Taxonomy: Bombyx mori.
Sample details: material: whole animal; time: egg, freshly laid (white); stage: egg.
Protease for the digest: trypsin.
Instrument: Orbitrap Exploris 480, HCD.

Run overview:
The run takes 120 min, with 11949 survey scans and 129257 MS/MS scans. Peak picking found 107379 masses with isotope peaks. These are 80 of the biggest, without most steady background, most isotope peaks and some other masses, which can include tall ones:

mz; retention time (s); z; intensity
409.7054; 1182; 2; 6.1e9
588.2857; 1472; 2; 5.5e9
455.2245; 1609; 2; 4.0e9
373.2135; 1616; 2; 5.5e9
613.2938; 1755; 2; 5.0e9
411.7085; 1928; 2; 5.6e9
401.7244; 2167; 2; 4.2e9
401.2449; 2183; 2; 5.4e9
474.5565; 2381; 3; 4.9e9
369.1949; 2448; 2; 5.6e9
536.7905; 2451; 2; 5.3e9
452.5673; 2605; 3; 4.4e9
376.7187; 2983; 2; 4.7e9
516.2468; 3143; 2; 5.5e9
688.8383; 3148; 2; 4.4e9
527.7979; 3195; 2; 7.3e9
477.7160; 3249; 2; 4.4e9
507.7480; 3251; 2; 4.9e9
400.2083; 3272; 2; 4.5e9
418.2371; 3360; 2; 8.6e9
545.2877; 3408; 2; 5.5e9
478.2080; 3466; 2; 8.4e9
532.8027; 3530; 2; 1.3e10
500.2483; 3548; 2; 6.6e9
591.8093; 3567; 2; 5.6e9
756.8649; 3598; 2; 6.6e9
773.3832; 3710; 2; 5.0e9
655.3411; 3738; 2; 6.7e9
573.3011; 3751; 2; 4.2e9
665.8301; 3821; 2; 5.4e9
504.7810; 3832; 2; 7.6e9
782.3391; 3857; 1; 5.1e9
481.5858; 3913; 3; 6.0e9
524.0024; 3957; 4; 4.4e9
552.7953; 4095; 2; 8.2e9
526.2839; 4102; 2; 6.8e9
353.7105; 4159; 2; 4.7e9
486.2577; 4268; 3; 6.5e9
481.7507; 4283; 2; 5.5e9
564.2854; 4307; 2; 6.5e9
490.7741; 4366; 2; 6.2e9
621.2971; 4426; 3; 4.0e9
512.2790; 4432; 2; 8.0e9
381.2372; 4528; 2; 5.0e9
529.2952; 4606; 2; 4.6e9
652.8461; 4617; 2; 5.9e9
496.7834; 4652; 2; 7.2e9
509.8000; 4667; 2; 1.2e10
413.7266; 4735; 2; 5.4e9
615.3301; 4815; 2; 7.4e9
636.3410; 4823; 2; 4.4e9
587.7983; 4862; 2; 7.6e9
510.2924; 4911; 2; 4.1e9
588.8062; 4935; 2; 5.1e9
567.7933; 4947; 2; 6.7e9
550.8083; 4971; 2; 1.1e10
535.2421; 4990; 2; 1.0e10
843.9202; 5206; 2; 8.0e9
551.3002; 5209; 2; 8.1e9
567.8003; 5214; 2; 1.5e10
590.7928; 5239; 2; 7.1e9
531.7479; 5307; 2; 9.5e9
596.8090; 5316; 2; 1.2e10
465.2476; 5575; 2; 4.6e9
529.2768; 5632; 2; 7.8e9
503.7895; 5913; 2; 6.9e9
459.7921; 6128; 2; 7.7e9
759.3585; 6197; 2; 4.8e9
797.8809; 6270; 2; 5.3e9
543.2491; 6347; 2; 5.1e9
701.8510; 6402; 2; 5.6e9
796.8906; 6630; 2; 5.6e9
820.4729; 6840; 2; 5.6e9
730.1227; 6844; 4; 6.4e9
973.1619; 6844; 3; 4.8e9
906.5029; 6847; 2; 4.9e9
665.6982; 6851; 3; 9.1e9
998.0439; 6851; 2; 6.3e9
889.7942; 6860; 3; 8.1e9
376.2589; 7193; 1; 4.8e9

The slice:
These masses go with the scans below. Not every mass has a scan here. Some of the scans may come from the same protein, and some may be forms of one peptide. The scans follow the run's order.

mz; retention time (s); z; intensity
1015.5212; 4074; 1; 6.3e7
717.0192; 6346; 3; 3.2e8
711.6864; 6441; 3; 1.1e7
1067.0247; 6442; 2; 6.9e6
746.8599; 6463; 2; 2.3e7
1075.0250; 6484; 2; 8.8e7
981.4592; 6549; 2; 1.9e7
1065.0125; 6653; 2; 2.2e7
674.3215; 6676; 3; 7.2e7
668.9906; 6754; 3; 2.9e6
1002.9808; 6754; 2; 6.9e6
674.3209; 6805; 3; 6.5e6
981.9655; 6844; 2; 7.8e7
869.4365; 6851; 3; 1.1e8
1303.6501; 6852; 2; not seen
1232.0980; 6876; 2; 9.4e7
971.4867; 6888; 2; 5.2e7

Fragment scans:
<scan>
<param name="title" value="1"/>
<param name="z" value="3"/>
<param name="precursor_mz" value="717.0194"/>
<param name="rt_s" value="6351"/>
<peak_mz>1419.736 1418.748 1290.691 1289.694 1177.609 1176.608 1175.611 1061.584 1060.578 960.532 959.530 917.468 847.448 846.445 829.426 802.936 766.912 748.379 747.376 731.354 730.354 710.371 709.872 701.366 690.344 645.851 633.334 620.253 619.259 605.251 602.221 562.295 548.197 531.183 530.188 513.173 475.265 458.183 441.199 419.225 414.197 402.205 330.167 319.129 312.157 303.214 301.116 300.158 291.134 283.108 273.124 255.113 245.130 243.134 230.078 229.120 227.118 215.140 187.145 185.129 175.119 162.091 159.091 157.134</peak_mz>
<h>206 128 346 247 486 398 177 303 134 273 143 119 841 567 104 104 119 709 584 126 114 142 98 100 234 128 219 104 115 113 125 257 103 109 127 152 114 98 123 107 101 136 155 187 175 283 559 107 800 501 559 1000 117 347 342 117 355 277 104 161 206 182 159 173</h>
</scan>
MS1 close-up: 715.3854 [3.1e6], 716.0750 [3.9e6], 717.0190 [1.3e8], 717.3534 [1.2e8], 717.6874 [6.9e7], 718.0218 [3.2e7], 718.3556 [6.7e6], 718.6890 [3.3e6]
Explained peaks: 291.134 a2, 300.158 int(DAL), 301.116 b2-18, 303.214 y2, 312.157 int(LDT-18), 319.129 b2, 330.167 int(LDT), 414.197 int(NDAL), 475.265 y4, 530.188 b4-18, 548.197 b4, 562.295 y5, 633.334 y6, 730.354 y7-17, 747.376 y7, 829.426 y8-17, 846.445 y8, 959.530 y9, 1060.578 y10, 1175.611 y11
Likeliest peptide: [+42.0106]-EFNDALELDTIVNASGDRK 80%

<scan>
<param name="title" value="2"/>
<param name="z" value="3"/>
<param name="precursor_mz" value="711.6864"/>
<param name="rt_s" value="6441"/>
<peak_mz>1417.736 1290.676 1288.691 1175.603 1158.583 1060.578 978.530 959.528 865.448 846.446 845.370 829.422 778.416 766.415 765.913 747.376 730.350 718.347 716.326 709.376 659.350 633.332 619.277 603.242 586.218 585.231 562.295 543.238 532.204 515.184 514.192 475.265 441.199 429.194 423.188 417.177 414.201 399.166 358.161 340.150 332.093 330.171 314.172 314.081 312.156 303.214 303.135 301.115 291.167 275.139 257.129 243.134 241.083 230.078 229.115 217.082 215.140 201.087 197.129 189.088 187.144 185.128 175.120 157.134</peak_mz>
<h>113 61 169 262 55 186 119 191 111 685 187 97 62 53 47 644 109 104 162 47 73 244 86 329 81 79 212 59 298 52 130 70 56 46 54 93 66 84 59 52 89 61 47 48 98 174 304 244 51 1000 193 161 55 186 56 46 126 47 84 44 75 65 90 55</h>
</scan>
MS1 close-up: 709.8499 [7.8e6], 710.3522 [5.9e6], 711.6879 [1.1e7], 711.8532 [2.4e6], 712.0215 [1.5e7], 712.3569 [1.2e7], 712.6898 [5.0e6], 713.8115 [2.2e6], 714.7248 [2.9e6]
Explained peaks: 157.134 int(AL-28), 185.128 int(AL), 187.144 int(TI-28), 189.088 int(DT-28), 197.129 int(TI-18), 215.140 int(TI), 217.082 int(DT), 230.078 int(ND), 243.134 int(LE), 275.139 a2, 301.115 int(NDA), 303.135 b2, 303.214 y2, 314.172 int(ALE), 340.150 int(ELD-18), 358.161 int(ELD), 399.166 b3-18, 414.201 int(NDAL), 417.177 b3, 475.265 y4, 514.192 b4-18, 515.184 b4-17, 532.204 b4, 562.295 y5, 585.231 b5-18, 586.218 b5-17, 603.242 b5, 633.332 y6, 709.376 y13^2, 716.326 b6, 730.350 y7-17, 747.376 y7, 765.913 y14^2, 766.415 y14^2 iso1, 829.422 y8-17, 845.370 b7, 846.446 y8, 959.528 y9, 1060.578 y10, 1158.583 y11-17, 1175.603 y11, 1288.691 y12, 1417.736 y13
Likeliest peptide: [+26.0157]-EFNDALELDTIVNASGDRK 85%

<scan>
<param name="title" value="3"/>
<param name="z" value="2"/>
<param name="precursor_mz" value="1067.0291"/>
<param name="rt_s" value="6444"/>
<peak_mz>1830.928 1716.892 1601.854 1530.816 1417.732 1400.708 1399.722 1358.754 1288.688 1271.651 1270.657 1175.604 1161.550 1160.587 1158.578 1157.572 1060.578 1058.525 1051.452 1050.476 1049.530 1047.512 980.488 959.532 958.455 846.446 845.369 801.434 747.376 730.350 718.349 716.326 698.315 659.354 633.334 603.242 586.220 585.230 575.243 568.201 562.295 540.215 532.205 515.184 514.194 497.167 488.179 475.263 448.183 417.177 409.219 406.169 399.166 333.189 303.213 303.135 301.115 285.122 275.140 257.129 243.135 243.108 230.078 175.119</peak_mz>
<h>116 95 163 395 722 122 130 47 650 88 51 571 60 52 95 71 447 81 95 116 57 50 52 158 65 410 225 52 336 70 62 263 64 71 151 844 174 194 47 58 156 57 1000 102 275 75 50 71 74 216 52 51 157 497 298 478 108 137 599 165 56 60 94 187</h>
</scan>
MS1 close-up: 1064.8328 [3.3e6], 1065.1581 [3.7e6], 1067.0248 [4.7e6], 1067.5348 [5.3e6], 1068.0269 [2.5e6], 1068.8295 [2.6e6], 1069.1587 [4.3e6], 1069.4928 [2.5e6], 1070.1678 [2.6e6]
The same neutral mass as scan 2, at another charge and at about the same time. Shared peaks include scan 2's y6, y7, y8, y9, y10, y11, y12 and y13.
Explained peaks: 230.078 int(ND), 243.135 int(LE), 275.140 a2, 285.122 b2-18, 301.115 int(NDA), 303.135 b2, 303.213 y2, 399.166 b3-18, 417.177 b3, 448.183 int(FNDA), 475.263 y4, 514.194 b4-18, 515.184 b4-17, 532.205 b4, 562.295 y5, 575.243 a5, 585.230 b5-18, 586.220 b5-17, 603.242 b5, 633.334 y6, 698.315 b6-18, 716.326 b6, 730.350 y7-17, 747.376 y7, 801.434 y15^2, 845.369 b7, 846.446 y8, 958.455 b8, 959.532 y9, 980.488 y18-18^2, 1058.525 parent-17^2, 1060.578 y10, 1158.578 y11-17, 1175.604 y11, 1271.651 y12-17, 1288.688 y12, 1399.722 y13-18, 1400.708 y13-17, 1417.732 y13, 1530.816 y14, 1601.854 y15, 1716.892 y16, 1830.928 y17
Likeliest peptide: [+26.0157]-EFNDALELDTIVNASGDRK 80%

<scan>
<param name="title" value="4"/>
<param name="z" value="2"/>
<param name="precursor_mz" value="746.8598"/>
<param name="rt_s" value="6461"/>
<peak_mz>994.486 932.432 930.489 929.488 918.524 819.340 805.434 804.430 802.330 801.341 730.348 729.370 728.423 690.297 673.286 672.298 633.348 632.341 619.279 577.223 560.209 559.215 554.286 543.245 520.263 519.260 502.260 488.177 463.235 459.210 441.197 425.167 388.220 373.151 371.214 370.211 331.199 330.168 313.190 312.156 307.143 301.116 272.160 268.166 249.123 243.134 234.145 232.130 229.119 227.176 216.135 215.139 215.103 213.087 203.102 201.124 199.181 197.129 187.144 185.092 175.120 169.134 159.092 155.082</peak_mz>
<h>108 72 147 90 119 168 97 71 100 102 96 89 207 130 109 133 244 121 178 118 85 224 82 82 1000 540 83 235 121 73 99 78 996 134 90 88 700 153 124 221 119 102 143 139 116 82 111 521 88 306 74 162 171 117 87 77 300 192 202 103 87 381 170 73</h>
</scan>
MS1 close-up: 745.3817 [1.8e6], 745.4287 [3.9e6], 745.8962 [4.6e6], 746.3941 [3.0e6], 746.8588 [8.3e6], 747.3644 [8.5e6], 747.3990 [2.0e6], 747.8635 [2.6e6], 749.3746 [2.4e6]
Explained peaks: 215.103 y2-17, 232.130 y2, 249.123 a2, 301.116 int(NDA), 373.151 b3-18, 488.177 b4-18, 559.215 b5-18, 560.209 b5-17, 577.223 b5, 672.298 b6-18, 673.286 b6-17, 690.297 b6, 801.341 b7-18, 802.330 b7-17, 819.340 b7, 932.432 b8
Likeliest peptide: EFNDALELDTIVN 90%

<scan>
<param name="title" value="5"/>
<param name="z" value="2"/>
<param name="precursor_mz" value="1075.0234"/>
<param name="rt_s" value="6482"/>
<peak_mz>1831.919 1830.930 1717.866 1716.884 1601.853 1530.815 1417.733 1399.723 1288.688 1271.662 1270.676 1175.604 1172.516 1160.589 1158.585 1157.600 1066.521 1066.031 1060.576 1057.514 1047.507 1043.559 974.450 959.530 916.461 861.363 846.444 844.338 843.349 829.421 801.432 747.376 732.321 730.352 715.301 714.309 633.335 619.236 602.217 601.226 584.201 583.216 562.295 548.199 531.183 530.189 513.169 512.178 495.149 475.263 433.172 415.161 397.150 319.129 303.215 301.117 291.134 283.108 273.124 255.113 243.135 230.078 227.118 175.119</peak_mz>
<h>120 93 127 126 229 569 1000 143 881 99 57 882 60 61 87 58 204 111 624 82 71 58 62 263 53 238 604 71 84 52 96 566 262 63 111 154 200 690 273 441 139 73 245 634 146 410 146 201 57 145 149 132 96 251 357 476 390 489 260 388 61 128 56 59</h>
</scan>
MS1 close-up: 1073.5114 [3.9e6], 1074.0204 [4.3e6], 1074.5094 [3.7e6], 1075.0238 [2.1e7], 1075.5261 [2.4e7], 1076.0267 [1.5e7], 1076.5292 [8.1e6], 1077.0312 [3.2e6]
Explained peaks: 230.078 int(ND), 243.135 int(LE), 291.134 a2, 301.117 b2-18, 303.215 y2, 319.129 b2, 415.161 b3-18, 433.172 b3, 475.263 y4, 530.189 b4-18, 548.199 b4, 562.295 y5, 601.226 b5-18, 602.217 b5-17, 619.236 b5, 633.335 y6, 714.309 b6-18, 715.301 b6-17, 730.352 y7-17, 732.321 b6, 747.376 y7, 801.432 y15^2, 829.421 y8-17, 843.349 b7-18, 844.338 b7-17, 846.444 y8, 861.363 b7, 959.530 y9, 974.450 b8, 1043.559 y10-17, 1060.576 y10, 1066.031 parent-18^2, 1066.521 parent-17^2, 1157.600 y11-18, 1158.585 y11-17, 1172.516 b10-18, 1175.604 y11, 1270.676 y12-18, 1271.662 y12-17, 1288.688 y12, 1399.723 y13-18, 1417.733 y13, 1530.815 y14, 1601.853 y15, 1716.884 y16, 1830.930 y17, 1831.919 y17 iso1
Likeliest peptide: [+42.0106]-EFNDALELDTIVNASGDRK 40%

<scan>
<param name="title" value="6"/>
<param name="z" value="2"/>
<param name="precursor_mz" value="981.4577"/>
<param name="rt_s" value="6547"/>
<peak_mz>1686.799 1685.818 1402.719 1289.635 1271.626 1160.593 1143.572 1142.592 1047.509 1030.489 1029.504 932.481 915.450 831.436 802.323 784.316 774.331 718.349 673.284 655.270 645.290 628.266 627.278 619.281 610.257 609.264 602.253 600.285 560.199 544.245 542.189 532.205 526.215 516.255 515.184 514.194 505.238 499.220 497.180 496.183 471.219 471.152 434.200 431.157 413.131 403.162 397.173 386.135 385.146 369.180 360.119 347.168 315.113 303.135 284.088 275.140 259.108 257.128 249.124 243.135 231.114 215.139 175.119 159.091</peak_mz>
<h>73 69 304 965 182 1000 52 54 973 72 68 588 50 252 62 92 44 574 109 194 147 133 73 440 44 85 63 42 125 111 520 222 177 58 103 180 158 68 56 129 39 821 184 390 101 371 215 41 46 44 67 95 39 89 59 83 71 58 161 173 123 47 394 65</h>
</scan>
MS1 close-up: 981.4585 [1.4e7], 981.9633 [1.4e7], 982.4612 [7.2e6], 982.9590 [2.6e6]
Explained peaks: 175.119 y1, 215.139 int(TI), 243.135 int(LE), 249.124 a2, 259.108 b2-18, 284.088 int(N[-17.0265]DA), 347.168 y3, 360.119 int(FN[-17.0265]D), 397.173 int(N[-17.0265]DAL), 431.157 int(FN[-17.0265]DA), 434.200 y4, 471.152 b4-18, 505.238 y5, 532.205 a5, 542.189 b5-18, 560.199 b5, 602.253 y6-17, 619.281 y6, 645.290 a6, 655.270 b6-18, 673.284 b6, 718.349 y7, 774.331 a7, 784.316 b7-18, 802.323 b7, 831.436 y8, 915.450 y9-17, 932.481 y9, 1029.504 y10-18, 1030.489 y10-17, 1047.509 y10, 1142.592 y11-18, 1143.572 y11-17, 1160.593 y11, 1271.626 y12-18, 1289.635 y12, 1402.719 y13
Likeliest peptide: EFN[-17.0265]DALELDTIVNASGDR 75%

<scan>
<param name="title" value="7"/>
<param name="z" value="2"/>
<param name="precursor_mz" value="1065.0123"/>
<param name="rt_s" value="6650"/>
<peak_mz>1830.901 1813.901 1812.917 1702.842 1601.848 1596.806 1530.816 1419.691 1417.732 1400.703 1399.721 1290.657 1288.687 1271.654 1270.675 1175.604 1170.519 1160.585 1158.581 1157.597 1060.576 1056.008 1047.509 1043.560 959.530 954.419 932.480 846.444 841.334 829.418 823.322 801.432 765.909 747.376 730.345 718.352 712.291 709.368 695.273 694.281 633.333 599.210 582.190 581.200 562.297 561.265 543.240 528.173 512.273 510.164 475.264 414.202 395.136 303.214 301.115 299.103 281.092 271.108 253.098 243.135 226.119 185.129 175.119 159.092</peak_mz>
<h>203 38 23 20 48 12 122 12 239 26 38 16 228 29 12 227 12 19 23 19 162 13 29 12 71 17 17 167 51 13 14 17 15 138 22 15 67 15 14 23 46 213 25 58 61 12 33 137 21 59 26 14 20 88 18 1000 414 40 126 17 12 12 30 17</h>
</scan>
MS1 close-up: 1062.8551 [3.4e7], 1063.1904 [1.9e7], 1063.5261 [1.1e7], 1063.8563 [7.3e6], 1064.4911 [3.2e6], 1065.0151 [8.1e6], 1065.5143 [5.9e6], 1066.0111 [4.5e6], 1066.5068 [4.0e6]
Against scan 2, the neutral mass is about 4.03 Da lighter. Recurring here: scan 2's y8, y9, y10, y11, y12, y13, y13^2 and y14^2. Shifted by that mass: that scan's b2 to 299.103, b4 to 528.173, b5 to 599.210, b6 to 712.291, b7 to 841.334.
Explained peaks: 185.129 int(AL), 243.135 int(LE), 271.108 a2, 281.092 b2-18, 299.103 b2, 301.115 int(NDA), 303.214 y2, 395.136 b3-18, 414.202 int(NDAL), 475.264 y4, 510.164 b4-18, 528.173 b4, 562.297 y5, 581.200 b5-18, 599.210 b5, 633.333 y6, 694.281 b6-18, 695.273 b6-17, 709.368 y13^2, 712.291 b6, 730.345 y7-17, 747.376 y7, 765.909 y14^2, 801.432 y15^2, 823.322 b7-18, 829.418 y8-17, 841.334 b7, 846.444 y8, 954.419 b8, 959.530 y9, 1043.560 y10-17, 1056.008 parent-18^2, 1060.576 y10, 1157.597 y11-18, 1158.581 y11-17, 1175.604 y11, 1270.675 y12-18, 1271.654 y12-17, 1288.687 y12, 1399.721 y13-18, 1400.703 y13-17, 1417.732 y13, 1530.816 y14, 1601.848 y15, 1812.917 y17-18, 1813.901 y17-17
Likeliest peptide: EFNDALELDTIVNASGDRK with a sodium ion in place of a proton (+21.982 Da) (unlocalised) 90%

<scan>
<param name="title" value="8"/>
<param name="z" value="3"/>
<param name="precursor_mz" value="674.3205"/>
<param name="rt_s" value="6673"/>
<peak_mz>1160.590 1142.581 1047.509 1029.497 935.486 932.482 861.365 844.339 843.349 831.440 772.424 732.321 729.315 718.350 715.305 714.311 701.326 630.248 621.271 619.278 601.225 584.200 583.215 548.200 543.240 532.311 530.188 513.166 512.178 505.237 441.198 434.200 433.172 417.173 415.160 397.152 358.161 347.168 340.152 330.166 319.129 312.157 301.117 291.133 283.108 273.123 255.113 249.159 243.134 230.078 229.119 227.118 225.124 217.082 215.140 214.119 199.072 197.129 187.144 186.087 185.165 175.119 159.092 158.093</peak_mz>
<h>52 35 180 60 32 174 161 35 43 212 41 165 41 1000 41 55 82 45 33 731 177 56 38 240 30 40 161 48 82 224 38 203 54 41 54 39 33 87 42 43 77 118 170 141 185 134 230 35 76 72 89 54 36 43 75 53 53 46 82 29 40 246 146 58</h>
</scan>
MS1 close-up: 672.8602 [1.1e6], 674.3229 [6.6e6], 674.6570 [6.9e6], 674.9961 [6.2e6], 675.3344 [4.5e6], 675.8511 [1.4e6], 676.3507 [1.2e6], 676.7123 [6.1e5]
Explained peaks: 158.093 y1-17, 175.119 y1, 186.087 int(NA), 187.144 int(TI-28), 197.129 int(TI-18), 199.072 int(DT-18), 214.119 int(VN), 215.140 int(TI), 217.082 int(DT), 225.124 int(LE-18), 229.119 int(LD), 230.078 int(ND), 243.134 int(LE), 273.123 y2-17, 291.133 a2, 301.117 b2-18, 312.157 int(LDT-18), 319.129 b2, 330.166 int(LDT), 340.152 int(ELD-18), 347.168 y3, 358.161 int(ELD), 415.160 b3-18, 417.173 y4-17, 433.172 b3, 434.200 y4, 505.237 y5, 530.188 b4-18, 548.200 b4, 601.225 b5-18, 619.278 y6, 701.326 y7-17, 714.311 b6-18, 718.350 y7, 732.321 b6, 831.440 y8, 843.349 b7-18, 844.339 b7-17, 861.365 b7, 932.482 y9, 1029.497 y10-18, 1047.509 y10, 1142.581 y11-18, 1160.590 y11
Likeliest peptide: [+42.0106]-EFNDALELDTIVNASGDR 70%

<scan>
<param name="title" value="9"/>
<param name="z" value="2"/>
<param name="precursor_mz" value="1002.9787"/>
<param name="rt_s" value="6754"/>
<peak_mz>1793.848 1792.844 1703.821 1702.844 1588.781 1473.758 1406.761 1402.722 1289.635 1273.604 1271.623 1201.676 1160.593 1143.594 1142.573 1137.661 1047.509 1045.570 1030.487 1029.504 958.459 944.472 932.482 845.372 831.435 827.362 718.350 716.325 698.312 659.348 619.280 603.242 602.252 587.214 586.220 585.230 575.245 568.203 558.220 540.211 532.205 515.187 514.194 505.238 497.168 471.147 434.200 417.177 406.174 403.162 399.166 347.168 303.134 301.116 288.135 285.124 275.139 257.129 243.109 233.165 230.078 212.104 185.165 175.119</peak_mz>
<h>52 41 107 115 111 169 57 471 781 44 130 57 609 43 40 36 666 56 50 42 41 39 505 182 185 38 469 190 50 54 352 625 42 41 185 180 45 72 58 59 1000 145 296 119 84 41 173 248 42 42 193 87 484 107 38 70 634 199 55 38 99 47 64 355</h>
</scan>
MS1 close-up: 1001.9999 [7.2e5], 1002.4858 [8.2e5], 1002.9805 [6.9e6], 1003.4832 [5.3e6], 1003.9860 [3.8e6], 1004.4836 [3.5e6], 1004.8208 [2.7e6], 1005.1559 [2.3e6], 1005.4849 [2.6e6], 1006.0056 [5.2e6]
Against scan 2, this peptide measures about 128.09 Da lighter. The peaks in common include that scan's b2, b3, b4, b5, b6 and b7. Shifted by that mass: scan 2's y2 to 175.119 (y1 here), y4 to 347.168 (y3 here), y5 to 434.200 (y4 here), y6 to 505.238 (y5 here), y7 to 619.280 (y6 here).
Explained peaks: 175.119 y1, 230.078 int(ND), 275.139 a2, 285.124 b2-18, 301.116 int(NDA), 303.134 b2, 347.168 y3, 399.166 b3-18, 417.177 b3, 434.200 y4, 505.238 y5, 514.194 b4-18, 532.205 b4, 575.245 a5, 585.230 b5-18, 586.220 b5-17, 602.252 y6-17, 603.242 b5, 619.280 y6, 698.312 b6-18, 716.325 b6, 718.350 y7, 827.362 b7-18, 831.435 y8, 845.372 b7, 932.482 y9, 958.459 b8, 1029.504 y10-18, 1030.487 y10-17, 1047.509 y10, 1142.573 y11-18, 1160.593 y11, 1271.623 y12-18, 1289.635 y12, 1402.722 y13, 1473.758 y14, 1588.781 y15
Likeliest peptide: [+26.0157]-EFNDALELDTIVNASGDR 75%

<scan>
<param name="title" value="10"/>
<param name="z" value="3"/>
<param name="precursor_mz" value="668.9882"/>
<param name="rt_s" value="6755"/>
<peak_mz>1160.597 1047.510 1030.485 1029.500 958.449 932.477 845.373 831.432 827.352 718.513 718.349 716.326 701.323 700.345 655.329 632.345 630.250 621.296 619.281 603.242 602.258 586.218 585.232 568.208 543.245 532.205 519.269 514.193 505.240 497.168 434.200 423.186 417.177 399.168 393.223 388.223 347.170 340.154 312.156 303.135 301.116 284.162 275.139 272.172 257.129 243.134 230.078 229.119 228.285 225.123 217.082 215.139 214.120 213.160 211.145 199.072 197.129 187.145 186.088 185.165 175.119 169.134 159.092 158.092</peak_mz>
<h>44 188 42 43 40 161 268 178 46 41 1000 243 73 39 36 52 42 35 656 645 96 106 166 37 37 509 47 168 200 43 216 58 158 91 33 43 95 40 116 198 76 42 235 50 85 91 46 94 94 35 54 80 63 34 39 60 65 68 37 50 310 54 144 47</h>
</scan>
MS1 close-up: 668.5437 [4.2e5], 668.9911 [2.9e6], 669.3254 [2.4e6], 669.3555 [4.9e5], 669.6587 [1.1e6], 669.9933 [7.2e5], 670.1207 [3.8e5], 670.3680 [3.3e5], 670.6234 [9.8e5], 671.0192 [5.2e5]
Relative to scan 2, this peptide measures about 128.09 Da lighter. The peaks in common include that scan's b2, b3, b4, b5, b6 and b7. Moved by the same mass: that scan's y2 to 175.119 (y1 here), y4 to 347.170 (y3 here), y5 to 434.200 (y4 here), y6 to 505.240 (y5 here), y7 to 619.281 (y6 here).
Explained peaks: 158.092 y1-17, 175.119 y1, 185.165 int(IV-28), 186.088 int(NA), 187.145 int(TI-28), 197.129 int(TI-18), 199.072 int(DT-18), 213.160 int(IV), 214.120 int(VN), 215.139 int(TI), 217.082 int(DT), 225.123 int(LE-18), 229.119 int(LD), 230.078 int(ND), 243.134 int(LE), 275.139 a2, 301.116 int(NDA), 303.135 b2, 347.170 y3, 399.168 b3-18, 417.177 b3, 434.200 y4, 505.240 y5, 514.193 b4-18, 532.205 b4, 585.232 b5-18, 586.218 b5-17, 602.258 y6-17, 603.242 b5, 619.281 y6, 700.345 y7-18, 701.323 y7-17, 716.326 b6, 718.349 y7, 827.352 b7-18, 831.432 y8, 845.373 b7, 932.477 y9, 958.449 b8, 1029.500 y10-18, 1030.485 y10-17, 1047.510 y10, 1160.597 y11
Likeliest peptide: [+26.0157]-EFNDALELDTIVNASGDR 90%

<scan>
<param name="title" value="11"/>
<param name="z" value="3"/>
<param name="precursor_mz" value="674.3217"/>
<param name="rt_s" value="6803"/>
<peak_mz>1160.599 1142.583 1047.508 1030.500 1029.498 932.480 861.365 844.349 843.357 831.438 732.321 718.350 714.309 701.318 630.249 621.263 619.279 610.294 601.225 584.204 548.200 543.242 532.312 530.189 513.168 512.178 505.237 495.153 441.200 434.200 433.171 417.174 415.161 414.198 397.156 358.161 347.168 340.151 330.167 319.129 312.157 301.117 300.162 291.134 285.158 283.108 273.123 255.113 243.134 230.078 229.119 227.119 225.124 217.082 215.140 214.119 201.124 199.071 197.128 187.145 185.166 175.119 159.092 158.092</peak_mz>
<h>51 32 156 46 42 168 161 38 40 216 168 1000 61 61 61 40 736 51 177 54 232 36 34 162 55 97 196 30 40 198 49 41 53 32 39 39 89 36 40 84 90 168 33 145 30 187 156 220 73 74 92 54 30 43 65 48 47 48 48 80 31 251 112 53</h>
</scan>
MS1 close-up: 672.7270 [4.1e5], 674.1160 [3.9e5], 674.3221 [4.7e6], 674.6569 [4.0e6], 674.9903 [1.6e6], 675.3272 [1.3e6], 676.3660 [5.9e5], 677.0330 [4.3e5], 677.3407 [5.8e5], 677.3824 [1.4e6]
Against scan 10, the neutral mass is about 16.00 Da heavier. The peaks in common include that scan's y4, y5, y6, y7, y8, y9, y10 and y11. Moved by the same mass: scan 10's b2 to 319.129, b3 to 433.171, b4 to 548.200, b6 to 732.321, b7 to 861.365.
Explained peaks: 158.092 y1-17, 175.119 y1, 187.145 int(TI-28), 197.128 int(TI-18), 199.071 int(DT-18), 201.124 int(LD-28), 214.119 int(VN), 215.140 int(TI), 217.082 int(DT), 225.124 int(LE-18), 229.119 int(LD), 230.078 int(ND), 243.134 int(LE), 273.123 y2-17, 285.158 int(VNA), 291.134 a2, 301.117 b2-18, 312.157 int(LDT-18), 319.129 b2, 330.167 int(LDT), 340.151 int(ELD-18), 347.168 y3, 358.161 int(ELD), 414.198 int(NDAL), 415.161 b3-18, 417.174 y4-17, 433.171 b3, 434.200 y4, 505.237 y5, 530.189 b4-18, 548.200 b4, 601.225 b5-18, 619.279 y6, 701.318 y7-17, 714.309 b6-18, 718.350 y7, 732.321 b6, 831.438 y8, 843.357 b7-18, 861.365 b7, 932.480 y9, 1029.498 y10-18, 1030.500 y10-18 iso1, 1047.508 y10, 1142.583 y11-18, 1160.599 y11
Likeliest peptide: [+42.0106]-EFNDALELDTIVNASGDR 75%

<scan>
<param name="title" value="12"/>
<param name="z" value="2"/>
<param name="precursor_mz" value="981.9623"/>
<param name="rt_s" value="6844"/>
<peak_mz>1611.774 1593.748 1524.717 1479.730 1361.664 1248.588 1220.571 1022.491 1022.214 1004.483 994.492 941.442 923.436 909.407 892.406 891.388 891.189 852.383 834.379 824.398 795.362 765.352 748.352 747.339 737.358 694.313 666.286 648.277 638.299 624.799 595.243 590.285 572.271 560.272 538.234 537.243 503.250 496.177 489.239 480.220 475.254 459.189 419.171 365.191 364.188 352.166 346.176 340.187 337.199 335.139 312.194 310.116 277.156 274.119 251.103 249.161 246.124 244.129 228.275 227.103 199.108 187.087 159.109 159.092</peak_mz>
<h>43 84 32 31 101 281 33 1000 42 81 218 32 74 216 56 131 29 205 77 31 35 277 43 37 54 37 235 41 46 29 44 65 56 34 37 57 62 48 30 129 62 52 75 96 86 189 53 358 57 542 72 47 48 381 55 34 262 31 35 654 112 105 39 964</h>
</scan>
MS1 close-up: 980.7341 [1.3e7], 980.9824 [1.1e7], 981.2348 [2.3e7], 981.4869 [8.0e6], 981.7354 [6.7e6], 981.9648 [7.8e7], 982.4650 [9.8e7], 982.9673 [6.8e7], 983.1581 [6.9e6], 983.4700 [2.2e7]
Explained peaks: 159.092 Imm-W, 199.108 int(PE-28), 227.103 int(PE), 244.129 int(VSG), 246.124 int(SW-28), 249.161 int(IY-28), 251.103 int(YS), 274.119 int(SW), 277.156 int(IY), 310.116 int(GHD), 337.199 a4, 340.187 int(LPE), 346.176 int(IYS-18), 352.166 y2, 364.188 int(IYS), 365.191 b4, 480.220 b5, 503.250 int(PEIY), 537.243 b6, 560.272 b12^2, 590.285 int(PEIYS), 624.799 b13^2, 648.277 b7-18, 666.286 b7, 737.358 a8, 747.339 b8-18, 765.352 b8, 834.379 b9-18, 852.383 b9, 891.388 b10-18, 909.407 b10, 923.436 y7-18, 941.442 y7, 994.492 a11, 1004.483 b11-18, 1022.491 b11, 1248.588 b13, 1361.664 b14, 1524.717 b15, 1593.748 b16-18, 1611.774 b16
Likeliest peptide: AVGHDGEVSGLPEIYSWF 99%

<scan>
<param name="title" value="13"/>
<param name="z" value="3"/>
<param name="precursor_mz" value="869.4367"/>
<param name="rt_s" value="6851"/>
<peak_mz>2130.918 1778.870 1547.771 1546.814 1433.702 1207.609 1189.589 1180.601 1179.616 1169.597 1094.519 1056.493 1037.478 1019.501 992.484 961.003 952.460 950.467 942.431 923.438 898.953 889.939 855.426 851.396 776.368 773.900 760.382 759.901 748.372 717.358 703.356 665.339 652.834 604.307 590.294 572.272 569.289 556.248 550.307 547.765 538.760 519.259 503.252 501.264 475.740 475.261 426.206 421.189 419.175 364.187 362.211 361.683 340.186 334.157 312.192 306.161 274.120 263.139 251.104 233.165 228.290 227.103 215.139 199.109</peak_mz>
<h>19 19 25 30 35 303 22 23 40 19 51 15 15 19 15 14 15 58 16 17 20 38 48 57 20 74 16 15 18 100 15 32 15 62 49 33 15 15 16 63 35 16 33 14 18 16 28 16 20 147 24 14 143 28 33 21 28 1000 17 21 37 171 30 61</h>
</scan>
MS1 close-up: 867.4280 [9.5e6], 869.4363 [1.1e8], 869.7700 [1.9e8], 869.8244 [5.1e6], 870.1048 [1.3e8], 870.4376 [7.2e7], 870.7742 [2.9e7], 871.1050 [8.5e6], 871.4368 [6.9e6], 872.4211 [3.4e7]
Explained peaks: 199.109 int(TP), 215.139 int(IT), 227.103 int(PE), 251.104 int(YS), 263.139 y2, 274.120 int(SW), 306.161 int(WF-28), 312.192 int(ITP), 334.157 int(WF), 340.186 int(LPE), 361.683 b7^2, 364.187 y3, 421.189 int(SWF), 426.206 b8^2, 475.740 b9^2, 503.252 int(PEIY), 519.259 b10^2, 538.760 b11-18^2, 547.765 b11^2, 550.307 b5, 604.307 b12^2, 652.834 b13^2, 665.339 b6, 717.358 b14^2, 773.900 b15^2, 776.368 int(PEIYSW), 851.396 b8, 855.426 b16^2, 889.939 b17-18^2, 898.953 b17^2, 950.467 b9, 1019.501 b10-18, 1056.493 b19-18^2, 1094.519 b11, 1179.616 a12, 1189.589 b12-18, 1207.609 b12, 1433.702 b14, 1546.814 b15, 1778.870 b17-18
Likeliest peptide: K[+57.0215]AVGHDGEVSGLPEIYSWFITPF 30% or [+57.0215]-KAVGHDGEVSGLPEIYSWFITPF 20% or KAVGH[+57.0215]DGEVSGLPEIYSWFITPF 20%

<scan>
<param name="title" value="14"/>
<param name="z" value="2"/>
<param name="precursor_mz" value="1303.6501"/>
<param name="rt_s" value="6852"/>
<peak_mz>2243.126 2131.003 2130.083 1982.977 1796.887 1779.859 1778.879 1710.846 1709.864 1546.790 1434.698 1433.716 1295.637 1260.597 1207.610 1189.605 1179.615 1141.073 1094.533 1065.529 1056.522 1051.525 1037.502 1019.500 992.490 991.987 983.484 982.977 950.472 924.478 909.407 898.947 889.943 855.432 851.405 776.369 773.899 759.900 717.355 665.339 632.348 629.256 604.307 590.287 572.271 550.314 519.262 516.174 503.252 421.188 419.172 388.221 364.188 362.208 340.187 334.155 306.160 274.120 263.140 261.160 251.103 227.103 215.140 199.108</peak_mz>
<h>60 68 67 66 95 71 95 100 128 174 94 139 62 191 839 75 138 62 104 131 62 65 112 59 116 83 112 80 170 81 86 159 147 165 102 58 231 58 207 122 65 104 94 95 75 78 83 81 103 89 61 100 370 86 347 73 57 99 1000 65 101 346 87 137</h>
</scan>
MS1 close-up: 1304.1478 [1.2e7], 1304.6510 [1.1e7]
Explained peaks: 199.108 int(TP), 215.140 int(IT), 227.103 int(PE), 251.103 int(YS), 261.160 int(FI), 263.140 y2, 274.120 int(SW), 306.160 int(WF-28), 334.155 int(WF), 340.187 int(LPE), 362.208 int(FIT), 364.188 y3, 421.188 int(SWF), 503.252 int(PEIY), 550.314 b5, 590.287 int(PEIYS), 604.307 b12^2, 665.339 b6, 717.355 b14^2, 773.899 b15^2, 776.369 int(PEIYSW), 851.405 b8, 855.432 b16^2, 889.943 b17-18^2, 898.947 b17^2, 950.472 b9, 982.977 b18-18^2, 983.484 b18-17^2, 991.987 b18^2, 992.490 b18^2 iso1, 1019.500 b10-18, 1037.502 b10, 1056.522 b19-18^2, 1065.529 b19^2, 1094.533 b11, 1179.615 a12, 1189.605 b12-18, 1207.610 b12, 1433.716 b14, 1546.790 b15, 1709.864 b16, 1778.879 b17-18, 1779.859 b17-17, 1796.887 b17, 1982.977 b18, 2243.126 b20
Likeliest peptide: K[+57.0215]AVGHDGEVSGLPEIYSWFITPF 40% or KAVGH[+57.0215]DGEVSGLPEIYSWFITPF 30%

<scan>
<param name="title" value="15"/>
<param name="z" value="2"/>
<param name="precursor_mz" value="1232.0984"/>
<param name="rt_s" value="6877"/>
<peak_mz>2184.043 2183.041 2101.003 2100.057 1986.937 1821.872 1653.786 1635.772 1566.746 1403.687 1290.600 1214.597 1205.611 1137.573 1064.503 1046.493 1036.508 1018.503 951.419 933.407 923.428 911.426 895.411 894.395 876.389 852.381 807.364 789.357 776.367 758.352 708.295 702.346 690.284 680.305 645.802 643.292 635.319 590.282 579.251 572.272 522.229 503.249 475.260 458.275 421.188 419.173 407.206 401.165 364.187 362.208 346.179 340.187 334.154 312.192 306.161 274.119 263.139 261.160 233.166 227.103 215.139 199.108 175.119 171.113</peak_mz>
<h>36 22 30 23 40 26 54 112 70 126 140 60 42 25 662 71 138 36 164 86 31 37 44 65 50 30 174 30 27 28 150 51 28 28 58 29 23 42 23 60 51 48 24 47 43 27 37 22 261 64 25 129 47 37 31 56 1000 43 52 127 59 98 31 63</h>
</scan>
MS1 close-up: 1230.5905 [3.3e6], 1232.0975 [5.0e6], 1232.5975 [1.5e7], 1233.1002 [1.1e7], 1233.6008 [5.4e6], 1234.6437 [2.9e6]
Explained peaks: 171.113 int(GL), 199.108 int(TP), 215.139 int(IT), 227.103 int(PE), 233.166 int(FI-28), 261.160 int(FI), 263.139 y2, 274.119 int(SW), 306.161 int(WF-28), 312.192 int(ITP), 334.154 int(WF), 340.187 int(LPE), 346.179 y3-18, 362.208 int(FIT), 364.187 y3, 401.165 int(DGEV), 407.206 b4, 421.188 int(SWF), 503.249 int(PEIY), 522.229 b5, 572.272 b12-18^2, 579.251 b6, 590.282 int(PEIYS), 645.802 b13^2, 680.305 a7, 690.284 b7-18, 702.346 b14^2, 708.295 b7, 776.367 int(PEIYSW), 789.357 b8-18, 807.364 b8, 876.389 b9-18, 894.395 b9, 911.426 b17-18^2, 923.428 a10, 933.407 b10-18, 951.419 b10, 1036.508 a11, 1046.493 b11-18, 1064.503 b11, 1290.600 b13, 1403.687 b14, 1566.746 b15, 1635.772 b16-18, 1653.786 b16, 1986.937 b18, 2183.041 b20-18, 2184.043 b20-18 iso1
Likeliest peptide: [+42.0106]-AVGHDGEVSGLPEIYSWFITPF 40%

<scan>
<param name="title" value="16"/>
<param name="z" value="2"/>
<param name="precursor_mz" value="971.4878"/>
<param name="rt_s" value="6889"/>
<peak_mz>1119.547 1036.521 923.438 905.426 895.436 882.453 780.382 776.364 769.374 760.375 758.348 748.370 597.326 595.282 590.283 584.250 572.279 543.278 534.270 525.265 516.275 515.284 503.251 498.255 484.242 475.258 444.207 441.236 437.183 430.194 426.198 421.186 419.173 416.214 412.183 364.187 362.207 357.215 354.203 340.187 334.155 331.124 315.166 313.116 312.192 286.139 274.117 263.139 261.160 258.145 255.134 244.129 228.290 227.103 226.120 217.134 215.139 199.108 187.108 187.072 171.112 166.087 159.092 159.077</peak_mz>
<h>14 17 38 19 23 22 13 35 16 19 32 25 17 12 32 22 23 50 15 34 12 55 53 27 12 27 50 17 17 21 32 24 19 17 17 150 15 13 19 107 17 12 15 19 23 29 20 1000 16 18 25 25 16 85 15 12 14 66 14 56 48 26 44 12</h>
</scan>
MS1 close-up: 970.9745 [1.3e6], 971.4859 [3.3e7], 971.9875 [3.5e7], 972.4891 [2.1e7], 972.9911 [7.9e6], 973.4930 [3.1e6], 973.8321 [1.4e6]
Explained peaks: 159.077 a2, 159.092 Imm-W, 166.087 y1, 171.112 int(GL), 187.072 b2, 187.108 int(VS), 199.108 int(TP), 215.139 int(IT), 226.120 int(VSG-18), 227.103 int(PE), 244.129 int(VSG), 258.145 a3, 261.160 int(FI), 263.139 y2, 274.117 int(SW), 286.139 b3, 312.192 int(ITP), 334.155 int(WF), 340.187 int(LPE), 357.215 int(VSGL), 362.207 int(FIT), 364.187 y3, 412.183 b5-18, 419.173 int(YSW-18), 421.186 int(SWF), 430.194 b5, 437.183 int(YSW), 503.251 int(PEIY), 515.284 a6, 525.265 b6-18, 534.270 int(SWFI), 543.278 b6, 584.250 int(YSWF), 590.283 int(PEIYS), 769.374 b8, 776.364 int(PEIYSW), 882.453 b9
Likeliest peptide: GEVSGLPEIYSWFITPF 99%

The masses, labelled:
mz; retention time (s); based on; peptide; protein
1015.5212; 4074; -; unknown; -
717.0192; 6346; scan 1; [+42.0106]-EFNDALELDTIVNASGDRK (uncertain); a variant or close relative of Low molecular mass lipoprotein PBMHP-12 (P09335), if the peptide is right
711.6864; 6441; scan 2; [+26.0157]-EFNDALELDTIVNASGDRK; a variant or close relative of Low molecular mass lipoprotein PBMHP-12 (P09335)
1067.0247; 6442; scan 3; [+26.0157]-EFNDALELDTIVNASGDRK (uncertain); a variant or close relative of Low molecular mass lipoprotein PBMHP-12 (P09335), if the peptide is right
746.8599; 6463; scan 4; EFNDALELDTIVN; a variant or close relative of Low molecular mass lipoprotein PBMHP-12 (P09335)
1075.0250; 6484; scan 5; [+42.0106]-EFNDALELDTIVNASGDRK (only a guess); a variant or close relative of Low molecular mass lipoprotein PBMHP-12 (P09335), if the peptide is right
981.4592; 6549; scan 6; EFN[-17.0265]DALELDTIVNASGDR (uncertain); a variant or close relative of Low molecular mass lipoprotein PBMHP-12 (P09335), if the peptide is right
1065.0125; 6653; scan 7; EFNDALELDTIVNASGDRK + a sodium ion in place of a proton (+21.982 Da) (site open); a variant or close relative of Low molecular mass lipoprotein PBMHP-12 (P09335)
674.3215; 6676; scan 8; [+42.0106]-EFNDALELDTIVNASGDR (uncertain); a variant or close relative of Low molecular mass lipoprotein PBMHP-12 (P09335), if the peptide is right
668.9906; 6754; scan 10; [+26.0157]-EFNDALELDTIVNASGDR; a variant or close relative of Low molecular mass lipoprotein PBMHP-12 (P09335)
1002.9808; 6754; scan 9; [+26.0157]-EFNDALELDTIVNASGDR (uncertain); a variant or close relative of Low molecular mass lipoprotein PBMHP-12 (P09335), if the peptide is right
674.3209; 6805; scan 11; [+42.0106]-EFNDALELDTIVNASGDR (uncertain); a variant or close relative of Low molecular mass lipoprotein PBMHP-12 (P09335), if the peptide is right
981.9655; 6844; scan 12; AVGHDGEVSGLPEIYSWF; a variant or close relative of Low molecular mass lipoprotein PBMHP-12 (P09335)
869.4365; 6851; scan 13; K[+57.0215]AVGHDGEVSGLPEIYSWFITPF (only a guess); a variant or close relative of Low molecular mass lipoprotein PBMHP-12 (P09335), if the peptide is right
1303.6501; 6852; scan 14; K[+57.0215]AVGHDGEVSGLPEIYSWFITPF (only a guess); a variant or close relative of Low molecular mass lipoprotein PBMHP-12 (P09335), if the peptide is right
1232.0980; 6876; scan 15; [+42.0106]-AVGHDGEVSGLPEIYSWFITPF (only a guess); a variant or close relative of Low molecular mass lipoprotein PBMHP-12 (P09335), if the peptide is right
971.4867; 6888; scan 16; GEVSGLPEIYSWFITPF; a variant or close relative of Low molecular mass lipoprotein PBMHP-12 (P09335)

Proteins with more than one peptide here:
- Scans 2, 4, 7, 10, 12 and 16: 5 peptides of Low molecular mass lipoprotein PBMHP-12 (P09335) or of its close relatives. Scans 1, 3, 5, 6, 8, 9, 11, 13, 14 and 15 may belong here too.